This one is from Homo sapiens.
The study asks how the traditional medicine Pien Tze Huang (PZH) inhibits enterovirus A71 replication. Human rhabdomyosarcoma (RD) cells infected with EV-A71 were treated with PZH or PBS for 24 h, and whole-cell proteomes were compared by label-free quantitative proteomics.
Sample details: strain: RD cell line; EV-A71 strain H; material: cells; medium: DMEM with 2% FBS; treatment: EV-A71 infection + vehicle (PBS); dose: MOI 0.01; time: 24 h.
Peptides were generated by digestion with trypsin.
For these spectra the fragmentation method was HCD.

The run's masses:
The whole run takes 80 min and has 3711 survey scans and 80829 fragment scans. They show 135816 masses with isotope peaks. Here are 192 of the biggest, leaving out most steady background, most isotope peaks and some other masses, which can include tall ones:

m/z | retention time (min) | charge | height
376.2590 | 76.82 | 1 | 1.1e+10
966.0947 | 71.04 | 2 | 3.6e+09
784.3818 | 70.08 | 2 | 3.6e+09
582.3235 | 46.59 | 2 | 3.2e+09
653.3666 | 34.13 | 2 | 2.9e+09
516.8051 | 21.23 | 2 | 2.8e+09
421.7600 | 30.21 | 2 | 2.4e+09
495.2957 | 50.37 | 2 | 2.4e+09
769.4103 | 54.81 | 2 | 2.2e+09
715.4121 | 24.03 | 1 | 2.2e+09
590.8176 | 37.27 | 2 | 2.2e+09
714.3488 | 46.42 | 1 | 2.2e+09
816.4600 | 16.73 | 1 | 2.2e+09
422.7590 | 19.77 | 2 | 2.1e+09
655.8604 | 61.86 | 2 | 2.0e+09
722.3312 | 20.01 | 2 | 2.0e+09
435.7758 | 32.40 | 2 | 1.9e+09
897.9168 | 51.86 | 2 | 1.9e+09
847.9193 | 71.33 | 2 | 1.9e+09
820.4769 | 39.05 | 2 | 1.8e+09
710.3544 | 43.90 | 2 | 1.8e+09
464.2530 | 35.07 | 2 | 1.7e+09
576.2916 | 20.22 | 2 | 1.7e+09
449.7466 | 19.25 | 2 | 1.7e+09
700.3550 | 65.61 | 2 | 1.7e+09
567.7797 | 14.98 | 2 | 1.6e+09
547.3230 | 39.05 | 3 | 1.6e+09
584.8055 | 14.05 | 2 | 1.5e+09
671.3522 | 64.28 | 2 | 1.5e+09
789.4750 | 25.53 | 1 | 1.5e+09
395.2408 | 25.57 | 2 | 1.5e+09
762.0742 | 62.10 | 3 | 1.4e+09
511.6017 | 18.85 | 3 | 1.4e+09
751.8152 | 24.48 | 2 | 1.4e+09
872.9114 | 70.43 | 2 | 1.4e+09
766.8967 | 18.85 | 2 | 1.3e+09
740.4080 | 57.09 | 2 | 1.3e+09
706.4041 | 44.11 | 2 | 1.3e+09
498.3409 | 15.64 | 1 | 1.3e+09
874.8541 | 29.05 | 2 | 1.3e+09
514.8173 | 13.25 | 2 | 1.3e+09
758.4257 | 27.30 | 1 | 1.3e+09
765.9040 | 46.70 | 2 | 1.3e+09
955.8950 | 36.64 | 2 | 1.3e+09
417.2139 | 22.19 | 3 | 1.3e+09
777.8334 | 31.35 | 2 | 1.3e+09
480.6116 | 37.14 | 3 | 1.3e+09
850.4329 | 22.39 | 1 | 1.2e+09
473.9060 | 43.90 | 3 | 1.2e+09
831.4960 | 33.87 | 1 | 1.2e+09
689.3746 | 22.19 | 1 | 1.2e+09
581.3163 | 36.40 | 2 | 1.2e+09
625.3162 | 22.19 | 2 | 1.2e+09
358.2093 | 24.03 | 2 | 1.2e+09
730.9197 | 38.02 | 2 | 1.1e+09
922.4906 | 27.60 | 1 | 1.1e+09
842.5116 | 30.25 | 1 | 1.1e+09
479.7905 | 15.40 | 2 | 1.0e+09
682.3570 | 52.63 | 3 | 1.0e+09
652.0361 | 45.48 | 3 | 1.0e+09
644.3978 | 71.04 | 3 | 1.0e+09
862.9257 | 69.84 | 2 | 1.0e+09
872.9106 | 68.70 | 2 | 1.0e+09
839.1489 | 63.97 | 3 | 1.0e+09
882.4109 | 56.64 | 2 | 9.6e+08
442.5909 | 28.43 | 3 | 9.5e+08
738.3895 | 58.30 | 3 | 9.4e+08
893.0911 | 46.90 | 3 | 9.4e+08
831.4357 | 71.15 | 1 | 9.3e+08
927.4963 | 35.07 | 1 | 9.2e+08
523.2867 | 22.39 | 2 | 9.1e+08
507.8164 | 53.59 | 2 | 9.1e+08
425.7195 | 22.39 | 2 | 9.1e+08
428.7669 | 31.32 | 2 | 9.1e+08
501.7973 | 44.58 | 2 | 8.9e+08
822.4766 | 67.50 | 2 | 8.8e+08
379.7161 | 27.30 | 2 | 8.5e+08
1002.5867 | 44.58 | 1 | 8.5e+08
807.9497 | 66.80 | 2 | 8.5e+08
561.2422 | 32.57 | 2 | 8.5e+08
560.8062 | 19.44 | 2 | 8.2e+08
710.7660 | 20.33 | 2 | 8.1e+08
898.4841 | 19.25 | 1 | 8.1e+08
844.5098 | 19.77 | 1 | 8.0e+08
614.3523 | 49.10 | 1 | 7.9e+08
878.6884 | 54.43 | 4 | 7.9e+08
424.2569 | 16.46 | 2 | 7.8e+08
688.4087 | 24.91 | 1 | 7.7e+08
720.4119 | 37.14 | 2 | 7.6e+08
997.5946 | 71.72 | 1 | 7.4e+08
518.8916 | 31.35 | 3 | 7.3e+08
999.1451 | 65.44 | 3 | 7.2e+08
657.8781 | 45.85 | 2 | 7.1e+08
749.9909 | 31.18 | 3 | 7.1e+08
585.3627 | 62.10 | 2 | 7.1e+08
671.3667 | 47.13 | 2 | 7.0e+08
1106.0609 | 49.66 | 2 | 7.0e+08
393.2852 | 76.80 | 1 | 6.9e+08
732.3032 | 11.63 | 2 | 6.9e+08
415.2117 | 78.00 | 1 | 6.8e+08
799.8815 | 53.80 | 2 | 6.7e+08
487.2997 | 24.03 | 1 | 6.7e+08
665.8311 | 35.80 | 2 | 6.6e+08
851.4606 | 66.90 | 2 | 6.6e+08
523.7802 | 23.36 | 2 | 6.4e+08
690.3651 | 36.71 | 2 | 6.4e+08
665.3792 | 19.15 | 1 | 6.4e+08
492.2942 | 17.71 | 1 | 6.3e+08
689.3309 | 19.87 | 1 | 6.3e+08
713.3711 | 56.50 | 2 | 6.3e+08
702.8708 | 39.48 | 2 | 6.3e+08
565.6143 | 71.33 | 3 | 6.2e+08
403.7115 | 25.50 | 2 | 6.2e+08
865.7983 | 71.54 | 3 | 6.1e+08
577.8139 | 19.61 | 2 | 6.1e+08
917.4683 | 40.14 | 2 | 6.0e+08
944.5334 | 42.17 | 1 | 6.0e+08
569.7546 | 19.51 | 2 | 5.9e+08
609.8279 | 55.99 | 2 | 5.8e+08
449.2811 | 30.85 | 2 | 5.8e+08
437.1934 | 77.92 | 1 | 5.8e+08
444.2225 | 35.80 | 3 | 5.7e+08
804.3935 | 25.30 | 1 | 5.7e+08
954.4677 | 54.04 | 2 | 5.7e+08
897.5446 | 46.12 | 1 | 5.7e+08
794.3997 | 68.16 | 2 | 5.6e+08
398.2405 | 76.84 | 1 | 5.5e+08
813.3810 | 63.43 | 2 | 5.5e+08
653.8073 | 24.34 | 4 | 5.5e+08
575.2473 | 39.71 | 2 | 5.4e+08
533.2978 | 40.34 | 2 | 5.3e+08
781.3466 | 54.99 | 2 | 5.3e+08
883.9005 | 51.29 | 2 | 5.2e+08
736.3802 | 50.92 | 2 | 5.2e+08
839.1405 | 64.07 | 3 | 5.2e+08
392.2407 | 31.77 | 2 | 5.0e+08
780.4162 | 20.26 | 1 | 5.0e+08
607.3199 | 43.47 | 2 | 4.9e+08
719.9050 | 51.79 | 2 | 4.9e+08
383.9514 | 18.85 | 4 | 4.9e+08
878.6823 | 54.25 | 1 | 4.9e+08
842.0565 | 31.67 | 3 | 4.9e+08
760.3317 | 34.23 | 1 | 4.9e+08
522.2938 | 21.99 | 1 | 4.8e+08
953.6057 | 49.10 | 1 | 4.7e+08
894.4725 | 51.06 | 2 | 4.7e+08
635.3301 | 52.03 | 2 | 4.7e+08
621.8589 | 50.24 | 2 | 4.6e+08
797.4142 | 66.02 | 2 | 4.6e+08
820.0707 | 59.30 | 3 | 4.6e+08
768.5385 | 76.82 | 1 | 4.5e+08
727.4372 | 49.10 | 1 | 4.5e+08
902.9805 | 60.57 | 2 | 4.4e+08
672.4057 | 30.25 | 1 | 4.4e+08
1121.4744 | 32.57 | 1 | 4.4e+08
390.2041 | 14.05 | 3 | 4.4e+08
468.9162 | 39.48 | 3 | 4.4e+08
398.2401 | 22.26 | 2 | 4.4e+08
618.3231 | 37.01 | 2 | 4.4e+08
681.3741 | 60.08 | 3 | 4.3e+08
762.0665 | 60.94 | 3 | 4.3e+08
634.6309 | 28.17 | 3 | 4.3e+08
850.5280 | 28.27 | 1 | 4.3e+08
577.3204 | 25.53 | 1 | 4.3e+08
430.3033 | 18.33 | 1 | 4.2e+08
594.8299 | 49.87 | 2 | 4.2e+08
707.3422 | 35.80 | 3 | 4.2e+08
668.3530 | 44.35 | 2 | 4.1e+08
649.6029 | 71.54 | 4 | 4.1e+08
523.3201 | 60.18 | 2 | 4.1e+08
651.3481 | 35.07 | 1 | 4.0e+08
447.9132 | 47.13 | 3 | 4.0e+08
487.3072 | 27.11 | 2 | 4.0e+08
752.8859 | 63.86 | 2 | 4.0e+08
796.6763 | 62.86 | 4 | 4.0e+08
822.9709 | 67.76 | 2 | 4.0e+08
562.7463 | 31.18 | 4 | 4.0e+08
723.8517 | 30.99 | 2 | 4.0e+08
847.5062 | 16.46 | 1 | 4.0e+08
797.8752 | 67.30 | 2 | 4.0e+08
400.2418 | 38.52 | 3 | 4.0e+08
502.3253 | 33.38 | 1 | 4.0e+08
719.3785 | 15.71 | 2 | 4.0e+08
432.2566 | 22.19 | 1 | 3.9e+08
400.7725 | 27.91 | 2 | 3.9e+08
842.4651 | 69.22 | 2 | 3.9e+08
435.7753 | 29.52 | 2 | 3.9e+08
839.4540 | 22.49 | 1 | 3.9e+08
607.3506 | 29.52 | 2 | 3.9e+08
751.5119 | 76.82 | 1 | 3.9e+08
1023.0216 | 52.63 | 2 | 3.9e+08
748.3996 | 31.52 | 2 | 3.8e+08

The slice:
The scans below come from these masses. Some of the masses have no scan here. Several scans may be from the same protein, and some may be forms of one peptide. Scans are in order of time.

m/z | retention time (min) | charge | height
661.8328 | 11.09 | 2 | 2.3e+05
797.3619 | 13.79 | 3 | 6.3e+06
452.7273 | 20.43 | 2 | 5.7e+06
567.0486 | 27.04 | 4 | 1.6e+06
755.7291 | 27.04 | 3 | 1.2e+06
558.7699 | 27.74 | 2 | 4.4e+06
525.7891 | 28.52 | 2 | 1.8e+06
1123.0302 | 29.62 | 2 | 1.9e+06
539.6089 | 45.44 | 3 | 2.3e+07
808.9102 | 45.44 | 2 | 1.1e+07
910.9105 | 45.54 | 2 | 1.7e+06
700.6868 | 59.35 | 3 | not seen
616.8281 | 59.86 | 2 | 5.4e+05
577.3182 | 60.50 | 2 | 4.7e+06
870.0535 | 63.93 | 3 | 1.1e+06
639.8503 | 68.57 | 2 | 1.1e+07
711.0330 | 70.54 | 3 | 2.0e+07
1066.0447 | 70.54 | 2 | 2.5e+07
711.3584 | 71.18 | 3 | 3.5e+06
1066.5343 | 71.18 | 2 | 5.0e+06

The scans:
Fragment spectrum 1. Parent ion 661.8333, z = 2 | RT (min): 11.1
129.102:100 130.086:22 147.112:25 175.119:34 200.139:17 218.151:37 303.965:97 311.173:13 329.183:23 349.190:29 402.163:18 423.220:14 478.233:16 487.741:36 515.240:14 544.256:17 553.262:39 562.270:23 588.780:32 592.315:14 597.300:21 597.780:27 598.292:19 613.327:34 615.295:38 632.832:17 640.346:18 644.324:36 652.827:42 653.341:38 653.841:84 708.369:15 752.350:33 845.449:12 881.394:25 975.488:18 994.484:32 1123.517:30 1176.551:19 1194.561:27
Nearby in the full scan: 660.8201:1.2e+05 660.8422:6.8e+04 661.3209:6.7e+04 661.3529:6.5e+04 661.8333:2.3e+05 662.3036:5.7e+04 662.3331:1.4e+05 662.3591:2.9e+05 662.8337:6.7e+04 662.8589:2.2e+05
ID: KAEIEHHEMAK (confidence 99%)
Peaks accounted for: 129.10 is y1-18, 130.09 is y1-17, 147.11 is y1, 200.14 is b2, 218.15 is y2, 311.17 is b3-18, 329.18 is b3, 349.19 is y3, 423.22 is b7^2+, 478.23 is y4, 487.74 is b8^2+, 544.26 is b9-18^2+, 553.26 is b9^2+, 562.27 is y9^2+, 588.78 is b10^2+, 597.78 is y10^2+, 615.30 is y5, 652.83 is parent-18^2+, 708.37 is b6, 752.35 is y6, 881.39 is y7, 994.48 is y8, 1123.52 is y9, 1176.55 is b10, 1194.56 is y10

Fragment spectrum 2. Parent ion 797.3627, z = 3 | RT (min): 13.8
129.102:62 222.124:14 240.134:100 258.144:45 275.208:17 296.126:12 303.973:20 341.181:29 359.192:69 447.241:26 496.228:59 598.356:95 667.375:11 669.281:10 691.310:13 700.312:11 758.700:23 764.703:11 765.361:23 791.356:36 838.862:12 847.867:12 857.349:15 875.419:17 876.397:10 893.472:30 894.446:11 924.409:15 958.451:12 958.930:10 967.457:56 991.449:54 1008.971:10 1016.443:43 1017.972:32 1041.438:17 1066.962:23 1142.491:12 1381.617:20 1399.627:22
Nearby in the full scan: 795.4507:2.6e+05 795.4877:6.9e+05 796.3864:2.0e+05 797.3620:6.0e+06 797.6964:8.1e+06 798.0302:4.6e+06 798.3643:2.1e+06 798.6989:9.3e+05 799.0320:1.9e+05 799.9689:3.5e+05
ID: unassigned

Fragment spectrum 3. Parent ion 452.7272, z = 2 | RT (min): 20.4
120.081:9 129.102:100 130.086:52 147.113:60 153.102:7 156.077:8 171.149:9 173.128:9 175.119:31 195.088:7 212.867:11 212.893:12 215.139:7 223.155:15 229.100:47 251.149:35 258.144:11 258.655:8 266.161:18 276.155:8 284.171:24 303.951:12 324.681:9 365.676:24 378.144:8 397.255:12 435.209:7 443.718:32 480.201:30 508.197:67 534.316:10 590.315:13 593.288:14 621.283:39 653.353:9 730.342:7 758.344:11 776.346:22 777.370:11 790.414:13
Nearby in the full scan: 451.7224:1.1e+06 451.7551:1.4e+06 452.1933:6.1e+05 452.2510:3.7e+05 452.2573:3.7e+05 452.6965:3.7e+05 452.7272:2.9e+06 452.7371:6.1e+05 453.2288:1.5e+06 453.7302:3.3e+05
ID: C[Pyro-carbamidomethyl]INHLHK (confidence 75%)
Peaks accounted for: 129.10 is y1-18, 130.09 is y1-17, 147.11 is y1, 223.16 is internal HL-28, 229.10 is a2, 251.15 is internal HL, 266.16 is y2-18, 284.17 is y2, 324.68 is y5^2+, 397.26 is y3, 443.72 is parent-18^2+, 480.20 is a4, 508.20 is b4, 534.32 is y4, 593.29 is a5, 621.28 is b5, 730.34 is a6, 758.34 is b6

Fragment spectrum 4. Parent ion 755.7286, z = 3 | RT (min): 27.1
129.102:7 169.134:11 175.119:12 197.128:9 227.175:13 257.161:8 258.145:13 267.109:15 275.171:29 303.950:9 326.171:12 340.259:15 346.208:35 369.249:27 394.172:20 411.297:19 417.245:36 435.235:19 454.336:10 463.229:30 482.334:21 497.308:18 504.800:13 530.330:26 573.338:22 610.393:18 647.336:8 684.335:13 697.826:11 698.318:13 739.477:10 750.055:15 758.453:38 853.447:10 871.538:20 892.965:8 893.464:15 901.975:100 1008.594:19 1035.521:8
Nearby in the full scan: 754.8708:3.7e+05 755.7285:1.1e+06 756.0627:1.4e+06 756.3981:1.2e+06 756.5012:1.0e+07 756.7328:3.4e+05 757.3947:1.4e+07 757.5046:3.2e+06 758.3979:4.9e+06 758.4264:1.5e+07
ID: PVEHPFGGGNHQHIGKPSTIR (confidence 90%)
Peaks accounted for: 169.13 is a2, 175.12 is y1, 197.13 is b2, 267.11 is internal EH, 326.17 is b3, 435.24 is a4, 463.23 is b4, 504.80 is y9^2+, 573.34 is y5, 647.34 is y18^3+, 697.83 is b13^2+, 750.06 is parent-17^3+, 758.45 is y7, 853.45 is y16^2+, 871.54 is y8, 892.97 is y17-18^2+, 893.46 is y17-17^2+, 901.98 is y17^2+, 1008.59 is y9

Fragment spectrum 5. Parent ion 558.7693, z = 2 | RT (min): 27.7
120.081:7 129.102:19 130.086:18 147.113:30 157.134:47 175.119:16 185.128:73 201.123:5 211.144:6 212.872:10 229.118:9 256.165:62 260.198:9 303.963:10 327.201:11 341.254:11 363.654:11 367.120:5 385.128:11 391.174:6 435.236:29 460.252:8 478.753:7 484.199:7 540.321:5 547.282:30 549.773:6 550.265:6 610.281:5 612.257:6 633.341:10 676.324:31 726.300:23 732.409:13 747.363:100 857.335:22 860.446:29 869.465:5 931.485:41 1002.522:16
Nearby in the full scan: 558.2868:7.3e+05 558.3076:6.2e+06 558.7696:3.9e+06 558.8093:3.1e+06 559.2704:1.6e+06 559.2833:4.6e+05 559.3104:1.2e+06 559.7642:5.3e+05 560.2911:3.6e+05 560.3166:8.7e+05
ID: ALQC[Carbamidomethyl]HIC[Carbamidomethyl]SK (confidence 90%)
Peaks accounted for: 129.10 is y1-18, 130.09 is y1-17, 147.11 is y1, 157.13 is a2, 185.13 is b2, 549.77 is parent-18^2+, 550.27 is parent-17^2+, 610.28 is b5

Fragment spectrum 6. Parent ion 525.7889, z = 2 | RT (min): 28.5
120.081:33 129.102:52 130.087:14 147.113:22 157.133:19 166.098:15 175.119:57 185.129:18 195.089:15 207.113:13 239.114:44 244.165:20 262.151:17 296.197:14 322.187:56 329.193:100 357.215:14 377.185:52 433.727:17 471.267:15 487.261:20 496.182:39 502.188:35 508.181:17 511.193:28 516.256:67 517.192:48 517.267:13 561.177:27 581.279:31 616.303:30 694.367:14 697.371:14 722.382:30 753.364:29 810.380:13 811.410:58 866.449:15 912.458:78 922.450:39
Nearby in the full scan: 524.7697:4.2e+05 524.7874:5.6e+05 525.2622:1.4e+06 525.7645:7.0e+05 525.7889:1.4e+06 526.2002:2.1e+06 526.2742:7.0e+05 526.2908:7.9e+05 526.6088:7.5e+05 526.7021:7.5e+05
ID: KDIIHDPGR (confidence 95%)
Peaks accounted for: 175.12 is y1, 329.19 is y3, 357.22 is b3, 581.28 is y5, 694.37 is y6, 722.38 is b6

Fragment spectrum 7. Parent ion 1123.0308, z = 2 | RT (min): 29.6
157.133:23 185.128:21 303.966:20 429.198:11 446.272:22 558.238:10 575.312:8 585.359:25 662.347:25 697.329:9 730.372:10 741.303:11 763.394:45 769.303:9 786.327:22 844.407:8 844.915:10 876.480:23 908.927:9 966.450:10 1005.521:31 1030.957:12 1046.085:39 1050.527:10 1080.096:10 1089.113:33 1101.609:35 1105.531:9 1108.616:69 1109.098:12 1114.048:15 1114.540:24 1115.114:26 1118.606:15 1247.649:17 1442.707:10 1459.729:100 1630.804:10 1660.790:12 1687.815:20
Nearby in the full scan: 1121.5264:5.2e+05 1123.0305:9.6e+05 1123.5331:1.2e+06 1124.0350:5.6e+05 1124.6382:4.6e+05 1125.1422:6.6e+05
ID: AIEDEGGNPDEIEITSEGNKK (confidence 99%)
Peaks accounted for: 157.13 is a2, 185.13 is b2, 429.20 is b4, 446.27 is y4, 558.24 is b5, 575.31 is y5, 662.35 is y6, 730.37 is y13^2+, 763.39 is y7, 769.30 is b8-17, 786.33 is b8, 844.41 is y16^2+, 844.92 is y16^2+ iso1, 876.48 is y8, 908.93 is y17^2+, 966.45 is y18^2+, 1005.52 is y9, 1030.96 is y19^2+, 1118.61 is y10, 1247.65 is y11, 1442.71 is y13-17, 1459.73 is y13, 1630.80 is y15, 1687.82 is y16

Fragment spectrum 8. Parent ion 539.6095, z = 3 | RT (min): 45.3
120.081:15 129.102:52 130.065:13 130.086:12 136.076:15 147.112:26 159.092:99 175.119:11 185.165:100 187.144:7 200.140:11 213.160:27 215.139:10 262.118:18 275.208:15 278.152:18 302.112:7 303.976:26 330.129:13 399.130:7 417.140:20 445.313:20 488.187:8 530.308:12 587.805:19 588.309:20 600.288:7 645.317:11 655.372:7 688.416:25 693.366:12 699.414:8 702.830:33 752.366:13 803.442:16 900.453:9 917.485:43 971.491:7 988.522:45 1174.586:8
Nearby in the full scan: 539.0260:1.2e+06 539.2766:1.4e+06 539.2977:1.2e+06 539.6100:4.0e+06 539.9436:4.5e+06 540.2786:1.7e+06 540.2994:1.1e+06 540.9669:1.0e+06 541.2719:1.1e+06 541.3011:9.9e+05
ID: IVDDWANDGWGLKK (confidence 99%)
Peaks accounted for: 129.10 is y1-18, 130.09 is y1-17, 147.11 is y1, 159.09 is imm W, 185.17 is a2, 213.16 is b2, 275.21 is y2, 302.11 is internal DW, 330.13 is internal VDD, 417.14 is internal DDW, 445.31 is y4, 587.81 is y10^2+, 588.31 is y10^2+ iso1, 645.32 is y11^2+, 688.42 is y6, 702.83 is y12^2+, 752.37 is y13^2+, 803.44 is y7, 900.45 is y8-17, 917.49 is y8, 971.49 is y9-17, 988.52 is y9

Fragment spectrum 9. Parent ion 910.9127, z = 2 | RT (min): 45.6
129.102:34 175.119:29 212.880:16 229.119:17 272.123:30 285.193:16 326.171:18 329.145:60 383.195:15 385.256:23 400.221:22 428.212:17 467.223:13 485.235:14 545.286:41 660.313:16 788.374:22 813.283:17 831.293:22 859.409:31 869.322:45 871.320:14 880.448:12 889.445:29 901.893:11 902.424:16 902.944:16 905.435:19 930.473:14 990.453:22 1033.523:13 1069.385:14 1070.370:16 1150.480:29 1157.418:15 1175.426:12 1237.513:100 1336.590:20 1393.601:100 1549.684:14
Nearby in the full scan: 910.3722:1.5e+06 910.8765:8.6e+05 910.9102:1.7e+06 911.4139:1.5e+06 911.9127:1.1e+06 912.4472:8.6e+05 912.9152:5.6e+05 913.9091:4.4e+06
ID: DGVGVGVSC[Carbamidomethyl]MAQDC[Carbamidomethyl]PLR (confidence 99%)
Peaks accounted for: 175.12 is y1, 272.12 is b3, 329.15 is b4, 385.26 is y3, 400.22 is a5, 428.21 is b5, 467.22 is b6-18, 485.24 is b6, 545.29 is y4, 660.31 is y5, 788.37 is y6, 859.41 is y7, 990.45 is y8, 1150.48 is y9, 1237.51 is y10, 1336.59 is y11, 1393.60 is y12, 1549.68 is y14

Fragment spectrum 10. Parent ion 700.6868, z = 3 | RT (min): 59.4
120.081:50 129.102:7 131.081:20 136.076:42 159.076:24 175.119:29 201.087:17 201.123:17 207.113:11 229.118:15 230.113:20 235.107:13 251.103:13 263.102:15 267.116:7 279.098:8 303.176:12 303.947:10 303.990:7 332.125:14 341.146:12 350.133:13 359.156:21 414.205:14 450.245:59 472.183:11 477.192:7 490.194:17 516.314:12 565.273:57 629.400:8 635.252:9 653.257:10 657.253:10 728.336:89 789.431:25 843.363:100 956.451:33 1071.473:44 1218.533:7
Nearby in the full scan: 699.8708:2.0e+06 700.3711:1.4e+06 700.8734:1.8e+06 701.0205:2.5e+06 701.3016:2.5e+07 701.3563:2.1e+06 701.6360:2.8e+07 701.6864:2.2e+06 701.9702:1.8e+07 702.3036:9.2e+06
ID: unknown

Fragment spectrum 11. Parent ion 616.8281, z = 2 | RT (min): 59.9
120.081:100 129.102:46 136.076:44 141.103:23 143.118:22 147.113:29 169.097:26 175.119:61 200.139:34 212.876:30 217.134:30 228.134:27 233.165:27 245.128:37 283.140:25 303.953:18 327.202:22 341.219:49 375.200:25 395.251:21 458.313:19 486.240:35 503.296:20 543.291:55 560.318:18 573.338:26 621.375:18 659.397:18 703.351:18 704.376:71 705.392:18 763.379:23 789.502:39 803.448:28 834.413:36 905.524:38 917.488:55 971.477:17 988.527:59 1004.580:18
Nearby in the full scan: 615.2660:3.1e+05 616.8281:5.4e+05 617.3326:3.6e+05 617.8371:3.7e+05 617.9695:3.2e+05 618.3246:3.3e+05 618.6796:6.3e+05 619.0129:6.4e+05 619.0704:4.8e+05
ID: FPANVMDVIAR (confidence 99%)
Peaks accounted for: 120.08 is imm F, 141.10 is internal PA-28, 169.10 is internal PA, 175.12 is y1, 217.13 is a2, 245.13 is b2, 283.14 is internal PAN, 458.31 is y4, 543.29 is y10^2+, 573.34 is y5, 704.38 is y6, 803.45 is y7, 917.49 is y8, 988.53 is y9

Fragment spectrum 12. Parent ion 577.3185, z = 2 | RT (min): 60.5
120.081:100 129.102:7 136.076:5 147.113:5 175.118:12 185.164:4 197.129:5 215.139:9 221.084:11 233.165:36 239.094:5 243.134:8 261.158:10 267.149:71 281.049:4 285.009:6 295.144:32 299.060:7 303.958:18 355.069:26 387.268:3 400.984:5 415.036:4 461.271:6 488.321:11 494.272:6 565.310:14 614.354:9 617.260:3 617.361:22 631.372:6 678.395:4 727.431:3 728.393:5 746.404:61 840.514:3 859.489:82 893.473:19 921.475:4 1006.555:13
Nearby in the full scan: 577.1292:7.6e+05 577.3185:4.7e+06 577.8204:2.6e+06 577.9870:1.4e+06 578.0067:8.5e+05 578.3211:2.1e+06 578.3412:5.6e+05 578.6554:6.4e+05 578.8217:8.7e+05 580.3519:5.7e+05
ID: FFLEETLVR (confidence 99%)
Peaks accounted for: 120.08 is imm F, 175.12 is y1, 197.13 is internal TL-18, 215.14 is internal TL, 233.17 is internal FL-28, 243.13 is internal LE, 261.16 is internal FL, 267.15 is a2, 295.14 is b2, 387.27 is y3, 488.32 is y4, 617.36 is y5, 728.39 is y6-18, 746.40 is y6, 859.49 is y7, 1006.56 is y8

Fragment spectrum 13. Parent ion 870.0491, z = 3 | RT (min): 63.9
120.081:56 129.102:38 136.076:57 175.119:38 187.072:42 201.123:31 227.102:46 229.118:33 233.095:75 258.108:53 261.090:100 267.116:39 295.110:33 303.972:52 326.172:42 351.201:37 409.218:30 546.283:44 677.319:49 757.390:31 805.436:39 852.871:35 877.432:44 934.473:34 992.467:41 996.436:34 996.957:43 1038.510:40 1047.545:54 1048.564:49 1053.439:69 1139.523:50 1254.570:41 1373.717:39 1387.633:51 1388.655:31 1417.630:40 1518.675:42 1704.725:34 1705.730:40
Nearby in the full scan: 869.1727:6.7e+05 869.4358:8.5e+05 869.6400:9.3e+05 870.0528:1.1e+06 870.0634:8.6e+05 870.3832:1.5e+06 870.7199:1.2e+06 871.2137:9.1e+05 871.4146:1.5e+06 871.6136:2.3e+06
ID: MEAGEVSSLGETYDFDSIMHYAR (confidence 99%)
Peaks accounted for: 120.08 is imm F, 136.08 is imm Y, 175.12 is y1, 187.07 is internal GE, 201.12 is internal SL, 229.12 is internal EV, 233.10 is a2, 258.11 is internal EAG, 261.09 is b2, 409.22 is y3, 546.28 is y4, 677.32 is y5, 852.87 is y14^2+, 877.43 is y7, 992.47 is y8, 996.44 is y17^2+, 1139.52 is y9, 1254.57 is y10, 1417.63 is y11, 1518.68 is y12, 1704.73 is y14, 1705.73 is y14 iso1

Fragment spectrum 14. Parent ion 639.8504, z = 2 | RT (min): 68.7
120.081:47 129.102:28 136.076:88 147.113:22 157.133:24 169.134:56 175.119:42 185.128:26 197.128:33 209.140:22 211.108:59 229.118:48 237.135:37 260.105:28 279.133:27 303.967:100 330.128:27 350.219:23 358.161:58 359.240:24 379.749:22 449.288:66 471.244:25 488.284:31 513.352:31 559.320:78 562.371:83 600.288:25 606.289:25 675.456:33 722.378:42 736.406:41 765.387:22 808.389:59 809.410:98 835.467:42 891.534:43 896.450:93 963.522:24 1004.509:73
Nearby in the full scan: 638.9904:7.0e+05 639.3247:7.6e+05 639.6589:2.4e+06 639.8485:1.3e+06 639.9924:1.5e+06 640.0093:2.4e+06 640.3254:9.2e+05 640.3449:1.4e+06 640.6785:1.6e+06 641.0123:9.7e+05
ID: ALMQVVDFLSR (confidence 90%)
Peaks accounted for: 120.08 is imm F, 157.13 is a2, 175.12 is y1, 185.13 is b2, 736.41 is y6, 835.47 is y7, 963.52 is y8

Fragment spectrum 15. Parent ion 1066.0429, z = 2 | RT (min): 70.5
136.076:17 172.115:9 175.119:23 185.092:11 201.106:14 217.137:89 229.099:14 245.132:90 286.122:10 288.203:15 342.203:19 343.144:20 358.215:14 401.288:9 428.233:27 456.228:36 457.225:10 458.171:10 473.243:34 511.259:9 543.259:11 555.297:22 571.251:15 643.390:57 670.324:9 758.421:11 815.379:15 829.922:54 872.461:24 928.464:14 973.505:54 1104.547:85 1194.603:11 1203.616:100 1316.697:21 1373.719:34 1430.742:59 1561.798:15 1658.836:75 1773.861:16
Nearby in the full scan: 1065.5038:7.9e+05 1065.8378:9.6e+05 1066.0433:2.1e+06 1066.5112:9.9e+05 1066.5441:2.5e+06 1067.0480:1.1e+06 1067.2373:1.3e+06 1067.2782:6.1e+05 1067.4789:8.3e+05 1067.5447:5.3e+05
ID: MLLDPMGGIVMTNDGNAILR (confidence 99%)
Peaks accounted for: 175.12 is y1, 201.11 is internal PM-28, 217.14 is a2, 229.10 is internal PM, 245.13 is b2, 286.12 is internal PMG, 288.20 is y2, 342.20 is internal LLD, 343.14 is internal PMGG, 358.22 is b3, 401.29 is y3, 456.23 is internal PMGGI, 473.24 is b4, 555.30 is internal PMGGIV, 643.39 is y6, 758.42 is y7, 815.38 is b8, 829.92 is y16^2+, 872.46 is y8, 928.46 is b9, 973.51 is y9, 1104.55 is y10, 1203.62 is y11, 1316.70 is y12, 1373.72 is y13, 1430.74 is y14, 1658.84 is y16, 1773.86 is y17

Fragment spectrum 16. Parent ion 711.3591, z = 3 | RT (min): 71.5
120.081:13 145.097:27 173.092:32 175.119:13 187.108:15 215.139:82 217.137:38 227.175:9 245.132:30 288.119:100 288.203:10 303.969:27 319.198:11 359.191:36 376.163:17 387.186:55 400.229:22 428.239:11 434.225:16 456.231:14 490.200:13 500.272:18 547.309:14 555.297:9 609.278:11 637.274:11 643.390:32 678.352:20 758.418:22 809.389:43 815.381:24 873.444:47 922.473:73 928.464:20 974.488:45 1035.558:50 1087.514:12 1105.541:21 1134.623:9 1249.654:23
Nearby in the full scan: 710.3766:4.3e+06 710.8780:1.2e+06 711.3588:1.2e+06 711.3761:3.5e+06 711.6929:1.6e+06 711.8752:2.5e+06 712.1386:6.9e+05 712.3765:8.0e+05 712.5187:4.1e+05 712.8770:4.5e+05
Compared with scan 15, the neutral mass is about 0.98 Da heavier. Shared peaks include scan 15's b2, b8, b9, y1, y2, y6 and y7. Shifted by that mass: that scan's y8 to 873.44, y9 to 974.49, y10 to 1105.54.
ID: MLLDPMGGIVMTN[Deamidated]DGNAILR (confidence 99%)
Peaks accounted for: 175.12 is y1, 217.14 is a2, 245.13 is b2, 288.20 is y2, 456.23 is internal PMGGI, 555.30 is internal PMGGIV, 643.39 is y6, 758.42 is y7, 815.38 is b8, 873.44 is y8, 928.46 is b9, 974.49 is y9, 1087.51 is y10-18, 1105.54 is y10

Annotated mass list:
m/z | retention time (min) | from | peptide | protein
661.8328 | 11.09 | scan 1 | KAEIEHHEMAK | PBRM1
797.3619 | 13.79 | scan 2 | no label | -
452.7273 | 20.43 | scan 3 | C[Pyro-carbamidomethyl]INHLHK (uncertain) | SAFB, if the peptide is right
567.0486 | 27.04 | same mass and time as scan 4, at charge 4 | PVEHPFGGGNHQHIGKPSTIR | RPL8
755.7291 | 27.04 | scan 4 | PVEHPFGGGNHQHIGKPSTIR | RPL8
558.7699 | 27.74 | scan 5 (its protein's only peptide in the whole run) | ALQC[Carbamidomethyl]HIC[Carbamidomethyl]SK | STIL (rests on one peptide)
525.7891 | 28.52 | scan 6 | KDIIHDPGR | RPL8
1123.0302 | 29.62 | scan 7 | AIEDEGGNPDEIEITSEGNKK | SAFB
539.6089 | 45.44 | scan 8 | IVDDWANDGWGLKK | CANX
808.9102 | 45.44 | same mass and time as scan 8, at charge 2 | IVDDWANDGWGLKK | CANX
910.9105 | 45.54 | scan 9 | DGVGVGVSC[Carbamidomethyl]MAQDC[Carbamidomethyl]PLR | ARIH2
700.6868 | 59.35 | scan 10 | no label | -
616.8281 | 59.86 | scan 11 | FPANVMDVIAR | DDX5
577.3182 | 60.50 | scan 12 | FFLEETLVR | OGFR
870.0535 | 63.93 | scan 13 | MEAGEVSSLGETYDFDSIMHYAR | TLL2
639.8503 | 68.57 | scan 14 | ALMQVVDFLSR | NIF3L1
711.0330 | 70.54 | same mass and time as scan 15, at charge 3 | MLLDPMGGIVMTNDGNAILR | CCT3
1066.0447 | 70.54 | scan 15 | MLLDPMGGIVMTNDGNAILR | CCT3
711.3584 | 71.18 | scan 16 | MLLDPMGGIVMTN[Deamidated]DGNAILR | CCT3
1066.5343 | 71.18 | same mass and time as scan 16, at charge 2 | MLLDPMGGIVMTN[Deamidated]DGNAILR | CCT3

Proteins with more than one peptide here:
- Scans 4 and 6: 2 peptides of Large ribosomal subunit protein uL2 (RPL8, P62917). These scans cover residues 46-54 and 206-226 of its 257 residues.